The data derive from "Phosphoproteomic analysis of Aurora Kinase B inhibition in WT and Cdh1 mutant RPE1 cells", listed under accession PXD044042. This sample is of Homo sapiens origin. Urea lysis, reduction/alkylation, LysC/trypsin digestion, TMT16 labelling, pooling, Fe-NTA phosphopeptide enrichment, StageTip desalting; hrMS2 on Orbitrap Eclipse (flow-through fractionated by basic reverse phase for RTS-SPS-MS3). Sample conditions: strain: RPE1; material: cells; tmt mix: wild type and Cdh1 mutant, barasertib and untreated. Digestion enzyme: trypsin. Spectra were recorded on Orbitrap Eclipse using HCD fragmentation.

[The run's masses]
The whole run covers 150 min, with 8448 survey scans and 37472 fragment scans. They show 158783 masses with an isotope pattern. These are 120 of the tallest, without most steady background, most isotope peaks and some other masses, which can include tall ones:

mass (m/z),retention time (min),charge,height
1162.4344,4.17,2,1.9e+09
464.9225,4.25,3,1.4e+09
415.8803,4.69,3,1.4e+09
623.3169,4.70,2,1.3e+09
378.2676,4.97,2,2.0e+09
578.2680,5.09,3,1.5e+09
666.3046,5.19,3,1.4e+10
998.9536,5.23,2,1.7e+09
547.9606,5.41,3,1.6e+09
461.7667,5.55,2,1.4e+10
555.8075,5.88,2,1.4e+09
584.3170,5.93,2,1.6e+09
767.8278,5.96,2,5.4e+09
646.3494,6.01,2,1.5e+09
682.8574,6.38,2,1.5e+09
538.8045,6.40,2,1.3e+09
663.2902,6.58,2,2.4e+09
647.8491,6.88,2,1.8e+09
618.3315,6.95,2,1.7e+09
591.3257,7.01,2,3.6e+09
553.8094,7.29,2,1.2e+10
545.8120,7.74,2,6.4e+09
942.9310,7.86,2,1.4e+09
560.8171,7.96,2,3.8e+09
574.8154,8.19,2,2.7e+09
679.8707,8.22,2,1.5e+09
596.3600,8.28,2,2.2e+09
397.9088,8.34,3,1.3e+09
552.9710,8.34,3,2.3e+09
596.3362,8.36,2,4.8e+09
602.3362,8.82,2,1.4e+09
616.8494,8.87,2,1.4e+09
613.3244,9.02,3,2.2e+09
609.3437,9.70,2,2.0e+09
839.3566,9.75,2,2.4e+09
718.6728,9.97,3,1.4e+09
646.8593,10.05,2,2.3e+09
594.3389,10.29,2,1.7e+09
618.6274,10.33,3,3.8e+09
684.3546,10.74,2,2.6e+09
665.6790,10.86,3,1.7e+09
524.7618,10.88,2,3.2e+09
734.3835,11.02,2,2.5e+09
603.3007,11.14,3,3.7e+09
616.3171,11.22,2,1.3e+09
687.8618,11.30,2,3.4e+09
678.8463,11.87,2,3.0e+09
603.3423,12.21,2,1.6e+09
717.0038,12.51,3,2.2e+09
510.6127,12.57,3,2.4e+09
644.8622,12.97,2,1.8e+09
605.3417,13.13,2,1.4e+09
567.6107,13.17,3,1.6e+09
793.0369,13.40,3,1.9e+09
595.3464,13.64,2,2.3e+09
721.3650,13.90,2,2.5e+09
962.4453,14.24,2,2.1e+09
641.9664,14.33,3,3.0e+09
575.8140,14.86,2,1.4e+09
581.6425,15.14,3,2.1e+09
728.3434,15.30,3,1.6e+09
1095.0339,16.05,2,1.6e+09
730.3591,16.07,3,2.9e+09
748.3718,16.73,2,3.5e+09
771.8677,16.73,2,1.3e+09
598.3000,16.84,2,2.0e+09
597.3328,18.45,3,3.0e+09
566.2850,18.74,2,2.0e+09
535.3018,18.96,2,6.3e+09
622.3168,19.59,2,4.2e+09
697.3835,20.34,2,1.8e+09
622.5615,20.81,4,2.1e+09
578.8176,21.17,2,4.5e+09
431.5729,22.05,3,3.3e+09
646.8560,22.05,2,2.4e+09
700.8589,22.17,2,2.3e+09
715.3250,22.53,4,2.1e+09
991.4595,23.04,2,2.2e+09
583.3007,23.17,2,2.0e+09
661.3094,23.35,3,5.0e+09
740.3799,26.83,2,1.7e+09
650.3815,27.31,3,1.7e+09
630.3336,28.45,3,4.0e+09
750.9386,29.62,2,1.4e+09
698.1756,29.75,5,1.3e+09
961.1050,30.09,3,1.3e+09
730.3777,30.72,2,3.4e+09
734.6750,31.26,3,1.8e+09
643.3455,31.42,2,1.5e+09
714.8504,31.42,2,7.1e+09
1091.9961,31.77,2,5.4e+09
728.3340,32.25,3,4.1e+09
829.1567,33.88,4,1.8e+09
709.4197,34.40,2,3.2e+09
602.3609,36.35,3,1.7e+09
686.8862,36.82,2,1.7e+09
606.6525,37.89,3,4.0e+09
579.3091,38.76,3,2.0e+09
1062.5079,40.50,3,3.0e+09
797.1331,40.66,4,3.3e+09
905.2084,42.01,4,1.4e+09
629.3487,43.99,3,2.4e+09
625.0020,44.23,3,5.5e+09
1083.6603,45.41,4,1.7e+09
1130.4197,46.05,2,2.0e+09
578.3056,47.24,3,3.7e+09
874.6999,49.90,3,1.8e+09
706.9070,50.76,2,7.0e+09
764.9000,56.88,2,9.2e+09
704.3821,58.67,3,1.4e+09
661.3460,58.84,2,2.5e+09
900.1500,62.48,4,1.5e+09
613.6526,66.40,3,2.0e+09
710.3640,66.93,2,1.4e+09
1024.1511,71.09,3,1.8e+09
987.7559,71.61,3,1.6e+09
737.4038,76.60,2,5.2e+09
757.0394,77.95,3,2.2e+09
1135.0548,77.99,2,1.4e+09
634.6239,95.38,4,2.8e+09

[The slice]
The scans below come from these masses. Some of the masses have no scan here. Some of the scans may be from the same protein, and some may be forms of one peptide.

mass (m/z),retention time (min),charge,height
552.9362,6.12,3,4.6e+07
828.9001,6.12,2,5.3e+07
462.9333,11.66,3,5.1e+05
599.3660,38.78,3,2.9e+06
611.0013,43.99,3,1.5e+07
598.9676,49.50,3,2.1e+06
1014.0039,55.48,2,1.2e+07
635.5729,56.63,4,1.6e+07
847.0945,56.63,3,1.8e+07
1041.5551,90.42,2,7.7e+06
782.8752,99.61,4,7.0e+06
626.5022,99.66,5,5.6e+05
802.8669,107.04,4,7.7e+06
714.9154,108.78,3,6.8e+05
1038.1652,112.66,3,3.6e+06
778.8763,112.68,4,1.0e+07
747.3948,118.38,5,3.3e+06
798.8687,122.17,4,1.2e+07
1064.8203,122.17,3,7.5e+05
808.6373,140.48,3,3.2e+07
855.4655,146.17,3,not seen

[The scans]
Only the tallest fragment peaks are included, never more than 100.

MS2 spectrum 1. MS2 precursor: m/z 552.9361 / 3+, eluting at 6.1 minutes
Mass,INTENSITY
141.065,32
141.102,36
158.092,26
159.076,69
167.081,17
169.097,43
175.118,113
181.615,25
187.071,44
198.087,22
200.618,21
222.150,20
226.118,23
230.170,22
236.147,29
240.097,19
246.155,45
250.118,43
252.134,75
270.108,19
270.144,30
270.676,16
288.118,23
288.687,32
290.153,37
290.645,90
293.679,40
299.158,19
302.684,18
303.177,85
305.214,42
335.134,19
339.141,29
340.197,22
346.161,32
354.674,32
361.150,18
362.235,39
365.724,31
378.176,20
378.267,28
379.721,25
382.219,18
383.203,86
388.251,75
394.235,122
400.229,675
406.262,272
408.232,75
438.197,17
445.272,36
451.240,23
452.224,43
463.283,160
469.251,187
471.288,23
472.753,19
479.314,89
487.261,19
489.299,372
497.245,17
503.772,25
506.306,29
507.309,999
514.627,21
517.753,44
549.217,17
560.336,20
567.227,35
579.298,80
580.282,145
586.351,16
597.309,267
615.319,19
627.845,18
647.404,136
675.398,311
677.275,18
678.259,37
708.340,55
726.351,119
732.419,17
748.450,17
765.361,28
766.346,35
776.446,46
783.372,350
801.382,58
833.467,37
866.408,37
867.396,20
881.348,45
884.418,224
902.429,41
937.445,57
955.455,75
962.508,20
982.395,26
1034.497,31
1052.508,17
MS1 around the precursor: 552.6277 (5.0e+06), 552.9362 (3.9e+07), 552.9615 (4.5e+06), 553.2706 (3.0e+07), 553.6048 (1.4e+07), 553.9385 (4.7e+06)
Proposed peptides:
  [+304.2071]-TTPATGEQS[+79.9663]PGAR - 99%
Fragment assignments: internal TG-H2O (141.065); internal PA-CO (141.102); y1-NH3+ (158.092); internal TG (159.076); internal PA (169.097); y1+ (175.118); internal GE (187.071); y4++ (200.618); internal PGA (226.118); y2+ (246.155); internal TPA-H2O (252.134); internal TGE-H2O (270.108); internal TPA (270.144); internal TGE (288.118); y6-H3PO4++ (299.158); y3+ (303.177); intact tag (305.214); y6-H2O++ (339.141); a1+ (378.267); y4-H2O+ (382.219); y4-NH3+ (383.203); y4+ (400.229); b1+ (406.262); y5-H3PO4+ (469.251); a2+ (479.314); b2-H2O+ (489.299); b2+ (507.309); y5-H2O+ (549.217); y5+ (567.227); b3-H2O+ (586.351); y6-H3PO4+ (597.309); a4+ (647.404); b4+ (675.398); y6-H2O+ (677.275); y6-NH3+ (678.259); y7-H3PO4+ (726.351); a5+ (748.450); b5+ (776.446); y8-H3PO4+ (783.372); b6+ (833.467); y8+ (881.348); y9-H3PO4+ (884.418); y10-H3PO4+ (955.455); b7+ (962.508); y9+ (982.395); y11-H3PO4+ (1052.508)

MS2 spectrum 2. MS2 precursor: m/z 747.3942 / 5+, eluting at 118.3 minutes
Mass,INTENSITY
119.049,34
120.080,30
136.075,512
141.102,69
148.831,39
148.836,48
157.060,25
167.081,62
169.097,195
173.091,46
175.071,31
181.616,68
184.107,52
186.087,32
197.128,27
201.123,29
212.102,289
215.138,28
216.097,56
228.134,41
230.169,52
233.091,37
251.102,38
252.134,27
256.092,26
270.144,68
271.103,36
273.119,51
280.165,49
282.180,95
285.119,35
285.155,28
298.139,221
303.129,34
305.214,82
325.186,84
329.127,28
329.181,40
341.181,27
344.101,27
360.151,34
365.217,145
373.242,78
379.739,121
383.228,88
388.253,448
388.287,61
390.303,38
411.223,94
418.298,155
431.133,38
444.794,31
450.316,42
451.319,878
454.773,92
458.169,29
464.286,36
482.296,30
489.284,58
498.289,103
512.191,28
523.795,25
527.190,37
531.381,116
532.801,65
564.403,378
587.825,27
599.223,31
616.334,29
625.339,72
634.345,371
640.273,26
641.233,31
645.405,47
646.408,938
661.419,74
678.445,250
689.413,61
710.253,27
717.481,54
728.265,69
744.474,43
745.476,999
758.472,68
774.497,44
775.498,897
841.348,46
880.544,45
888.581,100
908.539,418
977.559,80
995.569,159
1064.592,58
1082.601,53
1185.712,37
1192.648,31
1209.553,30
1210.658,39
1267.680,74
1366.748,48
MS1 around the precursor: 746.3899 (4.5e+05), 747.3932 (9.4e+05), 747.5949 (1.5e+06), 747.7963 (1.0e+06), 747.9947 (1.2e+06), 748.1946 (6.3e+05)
Proposed peptides: unidentified

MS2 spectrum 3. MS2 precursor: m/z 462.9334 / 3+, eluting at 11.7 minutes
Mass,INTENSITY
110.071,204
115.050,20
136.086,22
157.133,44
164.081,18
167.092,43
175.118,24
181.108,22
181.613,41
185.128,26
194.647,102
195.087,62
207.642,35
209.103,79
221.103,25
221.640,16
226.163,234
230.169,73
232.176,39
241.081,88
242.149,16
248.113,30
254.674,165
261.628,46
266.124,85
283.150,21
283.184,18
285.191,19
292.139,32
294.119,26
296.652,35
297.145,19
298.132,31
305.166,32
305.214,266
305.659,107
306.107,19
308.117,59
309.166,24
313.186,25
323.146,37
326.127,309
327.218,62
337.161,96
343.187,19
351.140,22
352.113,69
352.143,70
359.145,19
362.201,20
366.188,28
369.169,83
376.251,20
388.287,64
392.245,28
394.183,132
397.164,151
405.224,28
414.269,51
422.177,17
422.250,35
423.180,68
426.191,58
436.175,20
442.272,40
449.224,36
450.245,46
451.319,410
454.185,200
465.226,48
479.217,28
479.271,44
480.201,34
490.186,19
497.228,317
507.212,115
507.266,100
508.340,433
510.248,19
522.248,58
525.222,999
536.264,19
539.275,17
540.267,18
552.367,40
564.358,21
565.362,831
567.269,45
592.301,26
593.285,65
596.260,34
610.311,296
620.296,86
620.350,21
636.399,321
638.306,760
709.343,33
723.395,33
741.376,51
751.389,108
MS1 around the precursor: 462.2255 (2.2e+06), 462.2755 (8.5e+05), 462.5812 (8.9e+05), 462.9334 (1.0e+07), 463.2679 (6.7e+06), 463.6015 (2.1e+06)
Proposed peptides: no confident match

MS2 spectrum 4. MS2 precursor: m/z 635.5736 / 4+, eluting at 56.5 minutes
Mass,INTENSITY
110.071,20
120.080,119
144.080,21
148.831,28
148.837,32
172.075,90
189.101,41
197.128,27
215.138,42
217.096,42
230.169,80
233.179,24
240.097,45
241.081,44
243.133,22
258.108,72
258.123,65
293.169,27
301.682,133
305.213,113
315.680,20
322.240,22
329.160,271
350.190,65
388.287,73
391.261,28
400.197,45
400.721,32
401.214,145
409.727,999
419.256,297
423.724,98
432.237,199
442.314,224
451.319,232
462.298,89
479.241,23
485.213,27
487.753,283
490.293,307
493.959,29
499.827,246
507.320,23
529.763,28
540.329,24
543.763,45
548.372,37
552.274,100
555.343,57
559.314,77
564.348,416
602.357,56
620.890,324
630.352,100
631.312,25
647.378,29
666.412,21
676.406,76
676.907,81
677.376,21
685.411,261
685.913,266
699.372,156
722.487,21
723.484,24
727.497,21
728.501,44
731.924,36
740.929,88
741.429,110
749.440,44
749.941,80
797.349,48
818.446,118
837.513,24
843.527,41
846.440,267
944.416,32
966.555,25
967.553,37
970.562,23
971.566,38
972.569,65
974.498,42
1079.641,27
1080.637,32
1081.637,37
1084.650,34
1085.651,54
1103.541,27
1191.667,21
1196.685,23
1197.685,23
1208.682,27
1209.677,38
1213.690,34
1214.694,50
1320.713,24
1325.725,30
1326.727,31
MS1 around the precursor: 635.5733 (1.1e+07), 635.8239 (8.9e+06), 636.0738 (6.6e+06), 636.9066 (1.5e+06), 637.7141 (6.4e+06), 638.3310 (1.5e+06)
Proposed peptides:
  [+304.2071]-NAS[+79.9663]AS[+79.9663]FQELEDK[+304.2071]K[+304.2071] - 99%
Fragment assignments: imm. F (120.080); intact tag (305.213); a1+ (391.261); b1+ (419.256); y2++ (442.314); y1+ (451.319); a2+ (462.298); b2+ (490.293); y3++ (499.827); y4-H2O++ (555.343); b3-H3PO4+ (559.314); y4++ (564.348); y5++ (620.890); b4-H3PO4+ (630.352); p-NH3++++ (631.312); y6-H2O++ (676.406); y6-H2O++ iso1 (676.907); internal EDK[+304.2071] (677.376); y6++ (685.411); y6++ iso1 (685.913); y7-NH3++ (740.929); y7-NH3++ iso1 (741.429); y7++ (749.440); b5-H3PO4+ (797.349); b6-H3PO4+ (944.416)

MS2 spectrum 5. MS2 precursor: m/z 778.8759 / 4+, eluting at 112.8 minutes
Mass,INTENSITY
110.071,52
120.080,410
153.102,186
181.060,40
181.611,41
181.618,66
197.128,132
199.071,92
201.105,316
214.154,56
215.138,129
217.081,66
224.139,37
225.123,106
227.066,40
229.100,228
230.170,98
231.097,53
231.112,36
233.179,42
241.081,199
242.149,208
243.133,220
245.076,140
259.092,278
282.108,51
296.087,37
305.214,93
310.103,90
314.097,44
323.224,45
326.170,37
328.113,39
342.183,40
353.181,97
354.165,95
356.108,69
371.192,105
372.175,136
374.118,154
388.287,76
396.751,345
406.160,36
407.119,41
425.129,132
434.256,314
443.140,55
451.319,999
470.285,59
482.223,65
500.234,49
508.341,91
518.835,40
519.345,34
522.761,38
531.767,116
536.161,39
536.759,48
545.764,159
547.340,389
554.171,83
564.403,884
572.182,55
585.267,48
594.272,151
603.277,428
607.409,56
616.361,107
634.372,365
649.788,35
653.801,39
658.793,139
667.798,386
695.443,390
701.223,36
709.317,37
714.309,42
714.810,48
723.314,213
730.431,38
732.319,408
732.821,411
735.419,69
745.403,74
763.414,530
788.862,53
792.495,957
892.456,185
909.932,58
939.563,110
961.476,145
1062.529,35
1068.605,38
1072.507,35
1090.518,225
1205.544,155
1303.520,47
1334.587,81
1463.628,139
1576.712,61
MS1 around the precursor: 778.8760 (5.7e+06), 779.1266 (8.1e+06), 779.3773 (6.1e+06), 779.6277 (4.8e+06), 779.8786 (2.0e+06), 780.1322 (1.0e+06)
Proposed peptides:
  [+304.2071]-ELSEES[+79.9663]EDEELQLEEFPMLK[+304.2071] - 99%
Fragment assignments: imm. F (120.080); internal SE-H2O (199.071); internal PM-CO (201.105); internal LQ-CO (214.154); internal EL-CO (215.138); internal SE (217.081); internal EL-H2O (225.123); internal ED-H2O (227.066); internal PM (229.100); internal EE-CO (231.097); internal EE-H2O (241.081); internal LQ (242.149); internal EL (243.133); internal ED (245.076); internal EE (259.092); intact tag (305.214); internal PML (342.183); internal ELQ-H2O (353.181); internal EEL-H2O (354.165); internal EDE-H2O (356.108); internal ELQ (371.192); internal EEL (372.175); internal EDE (374.118); y4++ (396.751); internal EEF (406.160); b1+ (434.256); y1+ (451.319); y5++ (470.285); internal EELQ (500.234); a2+ (519.345); b2+ (547.340); y2+ (564.403); b3-H2O+ (616.361); b3+ (634.372); y3+ (695.443); a4+ (735.419); b4-H2O+ (745.403); b4+ (763.414); y4+ (792.495); b5+ (892.456); y5+ (939.563); b6-H3PO4+ (961.476); y6+ (1068.605); b7-H3PO4+ (1090.518); b8-H3PO4+ (1205.544); b8+ (1303.520); b9-H3PO4+ (1334.587); b10-H3PO4+ (1463.628); b11-H3PO4+ (1576.712)

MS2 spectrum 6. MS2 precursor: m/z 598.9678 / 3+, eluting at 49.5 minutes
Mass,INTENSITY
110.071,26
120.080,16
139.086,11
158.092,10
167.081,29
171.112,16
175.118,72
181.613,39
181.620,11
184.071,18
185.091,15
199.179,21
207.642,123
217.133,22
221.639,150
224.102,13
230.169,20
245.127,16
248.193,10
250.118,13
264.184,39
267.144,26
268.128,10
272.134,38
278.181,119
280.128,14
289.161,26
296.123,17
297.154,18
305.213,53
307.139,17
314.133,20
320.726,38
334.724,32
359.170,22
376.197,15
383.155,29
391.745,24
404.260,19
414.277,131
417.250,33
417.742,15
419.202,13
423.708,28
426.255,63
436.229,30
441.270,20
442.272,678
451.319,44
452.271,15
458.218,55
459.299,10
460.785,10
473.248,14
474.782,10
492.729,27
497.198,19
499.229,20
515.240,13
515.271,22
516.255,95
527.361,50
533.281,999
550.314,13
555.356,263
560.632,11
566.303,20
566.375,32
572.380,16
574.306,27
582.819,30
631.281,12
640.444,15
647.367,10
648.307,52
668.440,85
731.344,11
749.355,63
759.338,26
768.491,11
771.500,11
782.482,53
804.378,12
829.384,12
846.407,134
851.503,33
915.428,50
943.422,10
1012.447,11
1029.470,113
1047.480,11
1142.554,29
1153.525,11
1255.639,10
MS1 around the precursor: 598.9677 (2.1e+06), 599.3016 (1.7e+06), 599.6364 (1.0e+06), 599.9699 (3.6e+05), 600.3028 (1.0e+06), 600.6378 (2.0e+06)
Proposed peptides:
  [+304.2071]-HLLNS[+79.9663]PTDPFNR - 99%
Fragment assignments: imm. H (110.071); imm. F (120.080); y1-NH3+ (158.092); y1+ (175.118); internal PF-CO (217.133); b1++ (221.639); internal PF (245.127); y4++ (267.144); y2-NH3+ (272.134); b2++ (278.181); y2+ (289.161); internal PTD-H2O (296.123); intact tag (305.213); internal PTD (314.133); b3++ (334.724); internal PFN (359.170); b4++ (391.745); a1+ (414.277); y3-NH3+ (419.202); y7++ (423.708); b5-H3PO4++ (426.255); y3+ (436.229); b1+ (442.272); y8-H3PO4++ (458.218); b6-H3PO4++ (474.782); y9-H3PO4++ (515.240); y4-H2O+ (515.271); y4-NH3+ (516.255); a2+ (527.361); y4+ (533.281); b2+ (555.356); p-H3PO4+++ (566.303); b8-H3PO4++ (582.819); y5-NH3+ (631.281); a3+ (640.444); y5+ (648.307); b3+ (668.440); y6-H2O+ (731.344); y6+ (749.355); b4+ (782.482); y7-NH3+ (829.384); y7+ (846.407); b5-H3PO4+ (851.503); y8-H3PO4+ (915.428); y9-H3PO4+ (1029.470); y10-H3PO4+ (1142.554); y11-H3PO4+ (1255.639)

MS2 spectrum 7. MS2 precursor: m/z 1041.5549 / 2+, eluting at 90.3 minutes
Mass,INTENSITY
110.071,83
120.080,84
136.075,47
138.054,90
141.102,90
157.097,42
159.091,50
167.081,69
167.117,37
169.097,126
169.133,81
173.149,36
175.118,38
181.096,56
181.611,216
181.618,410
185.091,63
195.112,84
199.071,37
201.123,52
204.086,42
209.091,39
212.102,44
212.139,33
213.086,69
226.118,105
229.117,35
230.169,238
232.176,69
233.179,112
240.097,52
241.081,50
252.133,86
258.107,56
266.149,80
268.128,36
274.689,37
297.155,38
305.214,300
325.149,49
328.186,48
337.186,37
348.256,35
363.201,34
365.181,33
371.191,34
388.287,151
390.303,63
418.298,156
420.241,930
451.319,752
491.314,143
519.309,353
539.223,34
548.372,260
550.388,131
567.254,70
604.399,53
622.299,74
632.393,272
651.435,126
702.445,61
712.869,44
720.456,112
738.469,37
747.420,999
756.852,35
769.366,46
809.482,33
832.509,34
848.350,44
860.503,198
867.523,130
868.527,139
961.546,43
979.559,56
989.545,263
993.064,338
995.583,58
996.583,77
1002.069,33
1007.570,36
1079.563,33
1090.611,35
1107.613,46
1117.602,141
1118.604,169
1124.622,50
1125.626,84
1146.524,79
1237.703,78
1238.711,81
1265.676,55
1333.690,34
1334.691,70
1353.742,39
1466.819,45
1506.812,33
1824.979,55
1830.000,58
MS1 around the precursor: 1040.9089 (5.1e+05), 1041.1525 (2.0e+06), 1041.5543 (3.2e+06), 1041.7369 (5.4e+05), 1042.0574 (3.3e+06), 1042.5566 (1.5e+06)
Proposed peptides:
  [+304.2071]-DVLDIEQFS[+79.9663]TVK[+304.2071] - 99%
Fragment assignments: imm. F (120.080); internal TV (201.123); internal LD (229.117); internal EQ-H2O (240.097); internal EQ (258.107); intact tag (305.214); internal VLD (328.186); internal IEQ (371.191); b1+ (420.241); y1+ (451.319); a2+ (491.314); b2+ (519.309); y2+ (550.388); a3+ (604.399); b3+ (632.393); y3+ (651.435); y4-H3PO4+ (720.456); b4+ (747.420); a5+ (832.509); b5+ (860.503); y5-H3PO4+ (867.523); y5-H3PO4+ iso1 (868.527); a6+ (961.546); b6+ (989.545); y6-H3PO4+ (995.583); b7+ (1117.602); b7+ iso1 (1118.604); y7-H3PO4+ (1124.622); y8-H3PO4+ (1237.703); y8-H3PO4+ iso1 (1238.711); b9-H3PO4+ (1333.690)

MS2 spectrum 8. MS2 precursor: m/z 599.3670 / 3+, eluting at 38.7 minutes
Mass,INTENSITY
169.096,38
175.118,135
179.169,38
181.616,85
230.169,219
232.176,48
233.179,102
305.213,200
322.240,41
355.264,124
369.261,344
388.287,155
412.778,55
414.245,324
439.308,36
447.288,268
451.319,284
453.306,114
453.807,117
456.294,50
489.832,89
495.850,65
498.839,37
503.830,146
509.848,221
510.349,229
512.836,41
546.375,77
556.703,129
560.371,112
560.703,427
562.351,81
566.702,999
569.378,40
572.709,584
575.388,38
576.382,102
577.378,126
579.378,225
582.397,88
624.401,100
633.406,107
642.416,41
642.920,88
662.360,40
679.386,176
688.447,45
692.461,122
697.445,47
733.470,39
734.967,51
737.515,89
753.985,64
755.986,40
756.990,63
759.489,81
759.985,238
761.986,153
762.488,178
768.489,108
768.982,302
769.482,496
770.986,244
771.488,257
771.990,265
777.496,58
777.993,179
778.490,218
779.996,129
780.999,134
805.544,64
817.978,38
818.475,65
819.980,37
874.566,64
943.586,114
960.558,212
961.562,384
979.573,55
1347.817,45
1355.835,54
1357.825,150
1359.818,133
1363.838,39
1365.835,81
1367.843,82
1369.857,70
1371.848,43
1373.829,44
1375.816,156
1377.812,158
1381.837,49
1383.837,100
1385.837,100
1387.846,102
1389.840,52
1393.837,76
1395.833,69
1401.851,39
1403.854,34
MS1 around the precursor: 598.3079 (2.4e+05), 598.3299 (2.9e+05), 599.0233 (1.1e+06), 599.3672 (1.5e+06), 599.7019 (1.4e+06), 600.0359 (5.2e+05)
Proposed peptides:
  [+304.2071]-K[+304.2071]SS[+79.9663]LLQK[+304.2071] - 98%
Fragment assignments: intact tag (305.213); b1++ (369.261); b2++ (412.778); b3-H3PO4++ (447.288); y1+ (451.319); b4-H3PO4++ (503.830); b5-H3PO4++ (560.371); y2-NH3+ (562.351); p-H3PO4+++ (566.702); y2+ (579.378); b6-H3PO4++ (624.401); y3+ (692.461); b1+ (737.515); y4+ (805.544); y5-H3PO4+ (874.566)

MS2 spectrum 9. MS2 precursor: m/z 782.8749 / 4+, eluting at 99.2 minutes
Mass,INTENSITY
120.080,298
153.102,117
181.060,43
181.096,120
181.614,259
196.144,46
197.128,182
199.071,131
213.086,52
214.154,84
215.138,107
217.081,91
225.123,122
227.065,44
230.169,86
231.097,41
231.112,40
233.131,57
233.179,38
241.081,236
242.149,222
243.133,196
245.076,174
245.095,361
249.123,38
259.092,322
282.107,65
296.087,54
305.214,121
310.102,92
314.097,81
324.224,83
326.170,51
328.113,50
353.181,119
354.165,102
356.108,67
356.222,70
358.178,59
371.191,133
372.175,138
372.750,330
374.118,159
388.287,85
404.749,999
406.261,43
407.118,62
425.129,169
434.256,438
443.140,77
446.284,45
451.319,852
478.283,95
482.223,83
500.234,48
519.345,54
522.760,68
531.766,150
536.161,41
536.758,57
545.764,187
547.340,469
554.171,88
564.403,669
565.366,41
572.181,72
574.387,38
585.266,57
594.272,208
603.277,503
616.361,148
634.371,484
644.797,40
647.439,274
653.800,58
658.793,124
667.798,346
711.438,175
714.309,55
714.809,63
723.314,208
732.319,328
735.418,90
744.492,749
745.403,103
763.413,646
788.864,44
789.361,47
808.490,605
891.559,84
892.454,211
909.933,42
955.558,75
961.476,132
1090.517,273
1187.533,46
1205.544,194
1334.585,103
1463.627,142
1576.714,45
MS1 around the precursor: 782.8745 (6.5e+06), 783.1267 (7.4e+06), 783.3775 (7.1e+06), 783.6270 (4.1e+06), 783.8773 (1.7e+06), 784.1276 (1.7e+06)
Compared with scan 5, this peptide measures about 16.00 Da heavier. The peaks in common include that scan's b1+, b2+, b3+, b4+, b5+, y1+ and y2+. Shifted by that mass, divided by the ion's charge: that scan's y3+ to 711.438, y4+ to 808.490, y4++ to 404.749, y5+ to 955.558, y5++ to 478.283.
Proposed peptides:
  [+304.2071]-ELSEES[+79.9663]EDEELQLEEFPM[+15.9949]LK[+304.2071] - 99%
Fragment assignments: imm. F (120.080); internal SE-H2O (199.071); internal LQ-CO (214.154); internal EL-CO (215.138); internal SE (217.081); internal EL-H2O (225.123); internal ED-H2O (227.065); internal EE-CO (231.097); internal EE-H2O (241.081); internal LQ (242.149); internal EL (243.133); internal ED (245.076); internal PM[+15.9949] (245.095); internal EE (259.092); intact tag (305.214); y3-CH4SO++ (324.224); internal ELQ-H2O (353.181); internal EEL-H2O (354.165); internal EDE-H2O (356.108); y3++ (356.222); internal PM[+15.9949]L (358.178); internal ELQ (371.191); internal EEL (372.175); y4-CH4SO++ (372.750); internal EDE (374.118); y4++ (404.749); a1+ (406.261); b1+ (434.256); y5-CH4SO++ (446.284); y1+ (451.319); y5++ (478.283); internal EELQ (500.234); a2+ (519.345); b2+ (547.340); y2+ (564.403); b3-H2O+ (616.361); b3+ (634.371); y3-CH4SO+ (647.439); y3+ (711.438); a4+ (735.418); y4-CH4SO+ (744.492); b4-H2O+ (745.403); b4+ (763.413); y4+ (808.490); y5-CH4SO+ (891.559); b5+ (892.454); y5+ (955.558); b6-H3PO4+ (961.476); b7-H3PO4+ (1090.517); b8-H3PO4+ (1205.544); b9-H3PO4+ (1334.585); b10-H3PO4+ (1463.627); b11-H3PO4+ (1576.714)

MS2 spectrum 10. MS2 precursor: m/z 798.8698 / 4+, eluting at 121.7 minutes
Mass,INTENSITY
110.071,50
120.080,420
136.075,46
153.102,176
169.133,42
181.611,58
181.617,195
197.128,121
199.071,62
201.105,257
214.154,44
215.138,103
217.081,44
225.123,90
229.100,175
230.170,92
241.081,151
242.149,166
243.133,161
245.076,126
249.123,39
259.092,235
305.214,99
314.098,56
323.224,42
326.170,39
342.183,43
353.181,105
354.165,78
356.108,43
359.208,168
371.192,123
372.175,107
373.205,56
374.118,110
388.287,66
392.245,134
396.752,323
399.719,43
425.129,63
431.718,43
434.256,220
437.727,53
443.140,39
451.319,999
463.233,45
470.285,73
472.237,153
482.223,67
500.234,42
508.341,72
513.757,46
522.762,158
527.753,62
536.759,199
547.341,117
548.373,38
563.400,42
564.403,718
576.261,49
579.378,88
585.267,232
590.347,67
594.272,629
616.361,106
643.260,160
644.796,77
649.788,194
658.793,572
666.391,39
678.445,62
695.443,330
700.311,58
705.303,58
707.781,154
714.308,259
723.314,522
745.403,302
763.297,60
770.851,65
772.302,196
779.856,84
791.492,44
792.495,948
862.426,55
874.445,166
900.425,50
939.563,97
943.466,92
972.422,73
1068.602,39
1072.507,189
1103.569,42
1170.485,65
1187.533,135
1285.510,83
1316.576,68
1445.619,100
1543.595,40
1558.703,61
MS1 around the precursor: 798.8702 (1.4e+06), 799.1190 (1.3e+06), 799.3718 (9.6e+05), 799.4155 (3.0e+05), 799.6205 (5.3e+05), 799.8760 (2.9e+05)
Compared with scan 5, the neutral mass is about 79.98 Da heavier. Recurring here: scan 5's y1+, y2+, y3+, y4+, y4++, y5+, y5++ and y6+. Moved by the same mass: scan 5's b5+ to 972.422.
Proposed peptides:
  [+304.2071]-ELS[+79.9663]EES[+79.9663]EDEELQLEEFPMLK[+304.2071] - 99%
Fragment assignments: imm. F (120.080); intact tag (305.214); internal PML (342.183); internal ELQ-H2O (353.181); internal EEL-H2O (354.165); internal EDE-H2O (356.108); internal ELQ (371.192); internal EEL (372.175); internal EDE (374.118); y4++ (396.752); b1+ (434.256); y1+ (451.319); y5++ (470.285); internal EELQ (500.234); b2+ (547.341); y2+ (564.403); b3-H3PO4+ (616.361); y3+ (695.443); b4-H3PO4+ (745.403); y4+ (792.495); b5-H3PO4+ (874.445); y5+ (939.563); b5+ (972.422); y6+ (1068.602); b7-H3PO4+ (1170.485); b8-H3PO4+ (1285.510); b10-H3PO4+ (1543.595)

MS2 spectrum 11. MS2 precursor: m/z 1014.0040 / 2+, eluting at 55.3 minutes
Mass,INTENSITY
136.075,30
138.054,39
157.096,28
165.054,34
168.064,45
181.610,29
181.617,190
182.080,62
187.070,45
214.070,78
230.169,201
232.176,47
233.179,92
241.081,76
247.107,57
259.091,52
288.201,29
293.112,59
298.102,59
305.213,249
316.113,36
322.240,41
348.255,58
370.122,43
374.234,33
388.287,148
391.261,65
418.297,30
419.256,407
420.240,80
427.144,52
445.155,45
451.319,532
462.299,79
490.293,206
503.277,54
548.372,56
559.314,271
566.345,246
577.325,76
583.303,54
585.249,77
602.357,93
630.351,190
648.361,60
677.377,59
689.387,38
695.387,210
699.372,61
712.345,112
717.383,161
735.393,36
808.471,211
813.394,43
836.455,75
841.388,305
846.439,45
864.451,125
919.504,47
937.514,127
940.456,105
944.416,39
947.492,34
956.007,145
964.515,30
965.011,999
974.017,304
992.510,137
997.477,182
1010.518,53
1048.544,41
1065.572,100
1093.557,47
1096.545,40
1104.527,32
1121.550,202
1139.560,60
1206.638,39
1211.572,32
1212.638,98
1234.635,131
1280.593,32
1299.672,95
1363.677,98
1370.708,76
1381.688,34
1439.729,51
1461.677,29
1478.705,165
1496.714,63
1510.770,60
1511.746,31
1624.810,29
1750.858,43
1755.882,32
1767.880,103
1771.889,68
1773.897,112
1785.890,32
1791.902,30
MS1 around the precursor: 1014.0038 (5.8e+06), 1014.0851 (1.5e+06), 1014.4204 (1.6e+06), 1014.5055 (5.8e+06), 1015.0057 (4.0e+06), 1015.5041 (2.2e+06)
Against scan 4, the neutral mass is about 512.27 Da lighter. The peaks in common include scan 4's b1+, b2+ and y1+.
Proposed peptides:
  [+304.2071]-NAS[+79.9663]ASFQELEDK[+304.2071] - 55%
  [+304.2071]-NASAS[+79.9663]FQELEDK[+304.2071] - 40%
Fragment assignments, taking the likeliest candidate: intact tag (305.213); a1+ (391.261); b1+ (419.256); y1+ (451.319); a2+ (462.299); b2+ (490.293); b3-H3PO4+ (559.314); y2+ (566.345); b4-H3PO4+ (630.351); y3-H2O+ (677.377); y3+ (695.387); b5-H3PO4+ (717.383); y4+ (808.471); b6-H3PO4+ (864.451); y5-H2O+ (919.504); y5+ (937.514); b6-H2O+ (944.416); p-H3PO4++ (965.011); b7-H3PO4+ (992.510); y6-NH3+ (1048.544); y6+ (1065.572); b8-H3PO4+ (1121.550); y7+ (1212.638); b9-H3PO4+ (1234.635); y8+ (1299.672); b10-H3PO4+ (1363.677); y9+ (1370.708); y10-H3PO4+ (1439.729); b11-H3PO4+ (1478.705); y11-H3PO4+ (1510.770)

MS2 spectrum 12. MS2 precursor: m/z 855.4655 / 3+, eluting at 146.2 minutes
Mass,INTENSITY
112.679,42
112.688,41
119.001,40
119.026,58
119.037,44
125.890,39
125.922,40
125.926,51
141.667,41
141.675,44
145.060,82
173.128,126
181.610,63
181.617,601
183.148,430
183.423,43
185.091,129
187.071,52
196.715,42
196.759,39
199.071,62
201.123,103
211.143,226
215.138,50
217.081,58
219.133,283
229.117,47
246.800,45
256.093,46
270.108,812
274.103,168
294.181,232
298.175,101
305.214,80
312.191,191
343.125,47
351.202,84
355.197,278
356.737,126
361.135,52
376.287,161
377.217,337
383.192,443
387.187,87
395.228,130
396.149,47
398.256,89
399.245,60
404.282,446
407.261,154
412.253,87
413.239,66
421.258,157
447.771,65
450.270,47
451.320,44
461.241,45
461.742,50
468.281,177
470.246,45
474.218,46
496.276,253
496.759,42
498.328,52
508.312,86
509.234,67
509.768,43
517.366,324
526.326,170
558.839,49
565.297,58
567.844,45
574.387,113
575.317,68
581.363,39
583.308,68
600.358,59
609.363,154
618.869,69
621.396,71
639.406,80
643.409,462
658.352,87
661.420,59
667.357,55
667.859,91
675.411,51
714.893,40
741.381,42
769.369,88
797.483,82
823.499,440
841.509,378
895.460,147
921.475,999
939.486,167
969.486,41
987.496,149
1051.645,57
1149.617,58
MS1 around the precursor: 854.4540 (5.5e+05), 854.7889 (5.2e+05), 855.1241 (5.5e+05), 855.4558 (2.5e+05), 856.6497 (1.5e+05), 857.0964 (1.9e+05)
Proposed peptides:
  [+304.2071]-VIGS[+79.9663]PTPLTTLLPGDLLSGESL - 85%
  something unlisted - 15%
Fragment assignments: y2-H2O+ (201.123); y2+ (219.133); internal SGE-H2O (256.093); internal PGD (270.108); internal SGE (274.103); internal TPL-H2O (294.181); intact tag (305.214); internal TPL (312.191); internal SGES (361.135); a1+ (376.287); internal LPGD (383.192); y4-H2O+ (387.187); b1+ (404.282); internal TPLT (413.239); y5-H2O+ (474.218); internal PGDLL (496.276); b2+ (517.366); internal PLTTL (526.326); b3+ (574.387); internal PGDLLS (583.308); internal PLTTLL (639.406); b4-H3PO4+ (643.409); b4+ (741.381); b6-H3PO4+ (841.509); b6-H2O+ (921.475); b6+ (939.486); y10-H2O+ (969.486); y10+ (987.496); b8-H3PO4+ (1051.645); b8+ (1149.617)

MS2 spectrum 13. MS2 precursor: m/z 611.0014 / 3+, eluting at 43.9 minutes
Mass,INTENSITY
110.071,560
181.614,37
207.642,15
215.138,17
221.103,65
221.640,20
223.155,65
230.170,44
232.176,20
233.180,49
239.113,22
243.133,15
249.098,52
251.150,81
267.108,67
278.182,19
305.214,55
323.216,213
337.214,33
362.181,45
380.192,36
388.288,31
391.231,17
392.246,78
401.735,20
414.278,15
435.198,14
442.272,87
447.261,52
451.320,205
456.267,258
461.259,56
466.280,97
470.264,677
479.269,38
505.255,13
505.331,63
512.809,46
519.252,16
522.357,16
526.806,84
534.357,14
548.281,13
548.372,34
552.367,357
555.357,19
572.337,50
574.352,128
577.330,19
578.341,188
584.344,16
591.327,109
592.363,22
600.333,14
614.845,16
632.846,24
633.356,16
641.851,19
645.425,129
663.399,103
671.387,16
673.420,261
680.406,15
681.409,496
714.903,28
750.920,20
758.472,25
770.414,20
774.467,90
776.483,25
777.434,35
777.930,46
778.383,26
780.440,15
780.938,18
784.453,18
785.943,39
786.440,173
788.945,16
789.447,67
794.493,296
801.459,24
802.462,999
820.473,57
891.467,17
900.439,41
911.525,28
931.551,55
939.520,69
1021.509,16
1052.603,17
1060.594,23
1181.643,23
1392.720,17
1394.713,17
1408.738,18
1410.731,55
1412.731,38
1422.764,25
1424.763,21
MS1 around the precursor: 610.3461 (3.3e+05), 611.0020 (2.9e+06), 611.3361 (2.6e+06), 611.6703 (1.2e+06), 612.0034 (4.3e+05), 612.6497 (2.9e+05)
Proposed peptides:
  [+304.2071]-SLS[+79.9663]VEHLETK[+304.2071] - 99%
Fragment assignments: imm. H (110.071); internal LE-CO (215.138); internal HL-CO (223.155); internal EH-CO (239.113); internal LE (243.133); internal EH-H2O (249.098); internal HL (251.150); internal EH (267.108); intact tag (305.214); internal EHL-H2O (362.181); internal EHL (380.192); b1+ (392.246); y1+ (451.320); y5++ (466.280); b6-H3PO4++ (470.264); b2+ (505.331); b6++ (519.252); b7-H3PO4++ (526.806); y2-H2O+ (534.357); y2+ (552.367); b3-H3PO4+ (574.352); p-H3PO4+++ (578.341); b8-H3PO4++ (591.327); y8-H3PO4++ (614.845); b9-H3PO4++ (641.851); y3-H2O+ (663.399); y9-H3PO4++ (671.387); b4-H3PO4+ (673.420); y3+ (681.409); y4-H2O+ (776.483); y4+ (794.493); b5-H3PO4+ (802.462); b5+ (900.439); y5+ (931.551); b6-H3PO4+ (939.520); b7-H3PO4+ (1052.603); y6+ (1060.594); b8-H3PO4+ (1181.643)

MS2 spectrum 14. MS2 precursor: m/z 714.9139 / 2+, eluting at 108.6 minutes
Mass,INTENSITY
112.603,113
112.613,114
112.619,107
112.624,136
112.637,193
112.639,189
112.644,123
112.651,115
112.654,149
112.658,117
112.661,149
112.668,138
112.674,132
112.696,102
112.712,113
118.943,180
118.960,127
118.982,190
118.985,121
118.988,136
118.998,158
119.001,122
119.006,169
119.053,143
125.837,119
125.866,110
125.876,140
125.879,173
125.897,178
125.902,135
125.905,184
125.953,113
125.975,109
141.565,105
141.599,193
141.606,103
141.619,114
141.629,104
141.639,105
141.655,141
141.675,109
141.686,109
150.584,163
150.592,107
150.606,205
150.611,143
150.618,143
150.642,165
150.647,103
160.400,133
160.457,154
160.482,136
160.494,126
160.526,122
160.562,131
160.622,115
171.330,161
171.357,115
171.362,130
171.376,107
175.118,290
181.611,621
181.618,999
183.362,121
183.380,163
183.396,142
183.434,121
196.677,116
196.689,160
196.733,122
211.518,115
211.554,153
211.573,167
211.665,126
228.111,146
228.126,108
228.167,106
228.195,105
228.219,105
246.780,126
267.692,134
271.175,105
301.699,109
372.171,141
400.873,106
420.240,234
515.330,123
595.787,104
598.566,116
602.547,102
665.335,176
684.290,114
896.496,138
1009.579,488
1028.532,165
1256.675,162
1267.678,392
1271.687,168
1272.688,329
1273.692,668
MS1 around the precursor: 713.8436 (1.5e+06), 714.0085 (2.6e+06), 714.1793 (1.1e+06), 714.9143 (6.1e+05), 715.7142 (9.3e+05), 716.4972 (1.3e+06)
Proposed peptides:
  [+304.2071]-DLSFFGGLLR - 70%
  something unlisted - 30%
Fragment assignments: y1+ (175.118); y2-NH3+ (271.175); b1+ (420.240); y5+ (515.330); y8+ (896.496); y9+ (1009.579); b7+ (1028.532)

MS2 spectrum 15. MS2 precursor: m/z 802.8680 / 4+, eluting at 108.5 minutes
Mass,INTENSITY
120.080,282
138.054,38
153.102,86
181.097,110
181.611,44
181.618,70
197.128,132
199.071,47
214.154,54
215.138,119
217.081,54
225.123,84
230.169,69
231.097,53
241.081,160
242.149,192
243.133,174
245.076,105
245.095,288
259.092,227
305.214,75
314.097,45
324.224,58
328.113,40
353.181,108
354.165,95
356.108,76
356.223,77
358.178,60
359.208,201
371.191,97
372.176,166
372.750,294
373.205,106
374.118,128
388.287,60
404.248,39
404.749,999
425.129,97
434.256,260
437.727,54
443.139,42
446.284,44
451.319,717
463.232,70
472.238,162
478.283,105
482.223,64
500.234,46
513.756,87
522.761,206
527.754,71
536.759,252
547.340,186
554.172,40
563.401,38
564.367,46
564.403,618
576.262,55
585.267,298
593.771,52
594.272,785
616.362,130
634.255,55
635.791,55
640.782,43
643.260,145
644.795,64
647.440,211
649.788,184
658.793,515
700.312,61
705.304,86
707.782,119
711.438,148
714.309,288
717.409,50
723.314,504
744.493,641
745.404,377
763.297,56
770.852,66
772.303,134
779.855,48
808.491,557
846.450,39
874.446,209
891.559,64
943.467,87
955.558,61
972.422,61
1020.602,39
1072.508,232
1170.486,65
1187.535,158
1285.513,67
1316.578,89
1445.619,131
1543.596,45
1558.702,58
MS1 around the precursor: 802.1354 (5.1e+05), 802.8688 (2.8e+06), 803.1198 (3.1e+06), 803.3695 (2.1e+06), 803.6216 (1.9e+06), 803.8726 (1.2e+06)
Compared with scan 9, the neutral mass is about 79.97 Da heavier. The peaks in common include scan 9's y1+, y2+, y3+, y3++, y4+, y4++, y5+ and y5++. Moved by the same mass: scan 9's b5+ to 972.422.
Proposed peptides:
  [+304.2071]-ELS[+79.9663]EES[+79.9663]EDEELQLEEFPM[+15.9949]LK[+304.2071] - 99%
Fragment assignments: imm. F (120.080); intact tag (305.214); y3-CH4SO++ (324.224); internal ELQ-H2O (353.181); internal EEL-H2O (354.165); internal EDE-H2O (356.108); y3++ (356.223); internal PM[+15.9949]L (358.178); internal ELQ (371.191); internal EEL (372.176); y4-CH4SO++ (372.750); internal EDE (374.118); y4++ (404.749); b1+ (434.256); y5-CH4SO++ (446.284); y1+ (451.319); y5++ (478.283); internal EELQ (500.234); b2+ (547.340); y2+ (564.403); b3-H3PO4+ (616.362); y3-CH4SO+ (647.440); y3+ (711.438); y4-CH4SO+ (744.493); b4-H3PO4+ (745.404); y4+ (808.491); b5-H3PO4+ (874.446); y5-CH4SO+ (891.559); y5+ (955.558); b5+ (972.422); y6-CH4SO+ (1020.602); b7-H3PO4+ (1170.486); b8-H3PO4+ (1285.513); b10-H3PO4+ (1543.596)

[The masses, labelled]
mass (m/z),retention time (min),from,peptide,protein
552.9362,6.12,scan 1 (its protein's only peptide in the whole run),[+304.2071]-TTPATGEQS[+79.9663]PGAR,WWP2 (rests on one peptide)
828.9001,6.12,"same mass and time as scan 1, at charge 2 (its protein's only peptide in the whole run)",[+304.2071]-TTPATGEQS[+79.9663]PGAR,WWP2 (rests on one peptide)
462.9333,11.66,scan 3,unknown,-
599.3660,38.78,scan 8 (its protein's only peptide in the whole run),[+304.2071]-K[+304.2071]SS[+79.9663]LLQK[+304.2071],HAUS8 (rests on one peptide)
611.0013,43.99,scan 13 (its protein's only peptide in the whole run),[+304.2071]-SLS[+79.9663]VEHLETK[+304.2071],PTPN3 (rests on one peptide)
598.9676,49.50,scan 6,[+304.2071]-HLLNS[+79.9663]PTDPFNR,UBE4B
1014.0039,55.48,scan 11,[+304.2071]-NAS[+79.9663]ASFQELEDK[+304.2071] (site uncertain),DNAJC2
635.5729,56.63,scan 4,[+304.2071]-NAS[+79.9663]AS[+79.9663]FQELEDK[+304.2071]K[+304.2071],DNAJC2
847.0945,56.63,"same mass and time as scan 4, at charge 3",[+304.2071]-NAS[+79.9663]AS[+79.9663]FQELEDK[+304.2071]K[+304.2071],DNAJC2
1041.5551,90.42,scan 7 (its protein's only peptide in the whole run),[+304.2071]-DVLDIEQFS[+79.9663]TVK[+304.2071],GRK5 (or a close relative) (rests on one peptide)
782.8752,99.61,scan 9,[+304.2071]-ELSEES[+79.9663]EDEELQLEEFPM[+15.9949]LK[+304.2071],DNAJC2
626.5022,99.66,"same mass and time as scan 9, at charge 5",[+304.2071]-ELSEES[+79.9663]EDEELQLEEFPM[+15.9949]LK[+304.2071],DNAJC2
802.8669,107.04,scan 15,[+304.2071]-ELS[+79.9663]EES[+79.9663]EDEELQLEEFPM[+15.9949]LK[+304.2071],DNAJC2
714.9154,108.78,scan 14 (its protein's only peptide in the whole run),[+304.2071]-DLSFFGGLLR (uncertain),"P3H1, if the peptide is right (rests on one peptide)"
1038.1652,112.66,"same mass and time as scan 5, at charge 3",[+304.2071]-ELSEES[+79.9663]EDEELQLEEFPMLK[+304.2071],DNAJC2
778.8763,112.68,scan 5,[+304.2071]-ELSEES[+79.9663]EDEELQLEEFPMLK[+304.2071],DNAJC2
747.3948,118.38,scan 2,unknown,-
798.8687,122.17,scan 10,[+304.2071]-ELS[+79.9663]EES[+79.9663]EDEELQLEEFPMLK[+304.2071],DNAJC2
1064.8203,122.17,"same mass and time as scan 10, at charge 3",[+304.2071]-ELS[+79.9663]EES[+79.9663]EDEELQLEEFPMLK[+304.2071],DNAJC2
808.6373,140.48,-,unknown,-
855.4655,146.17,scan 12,[+304.2071]-VIGS[+79.9663]PTPLTTLLPGDLLSGESL,TNRC6C

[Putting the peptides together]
- Scans 4, 5, 9, 10, 11 and 15: 3 peptides of DnaJ homolog subfamily C member 2 (DNAJC2, Q99543). These scans cover residues 45-77 of its 621 residues.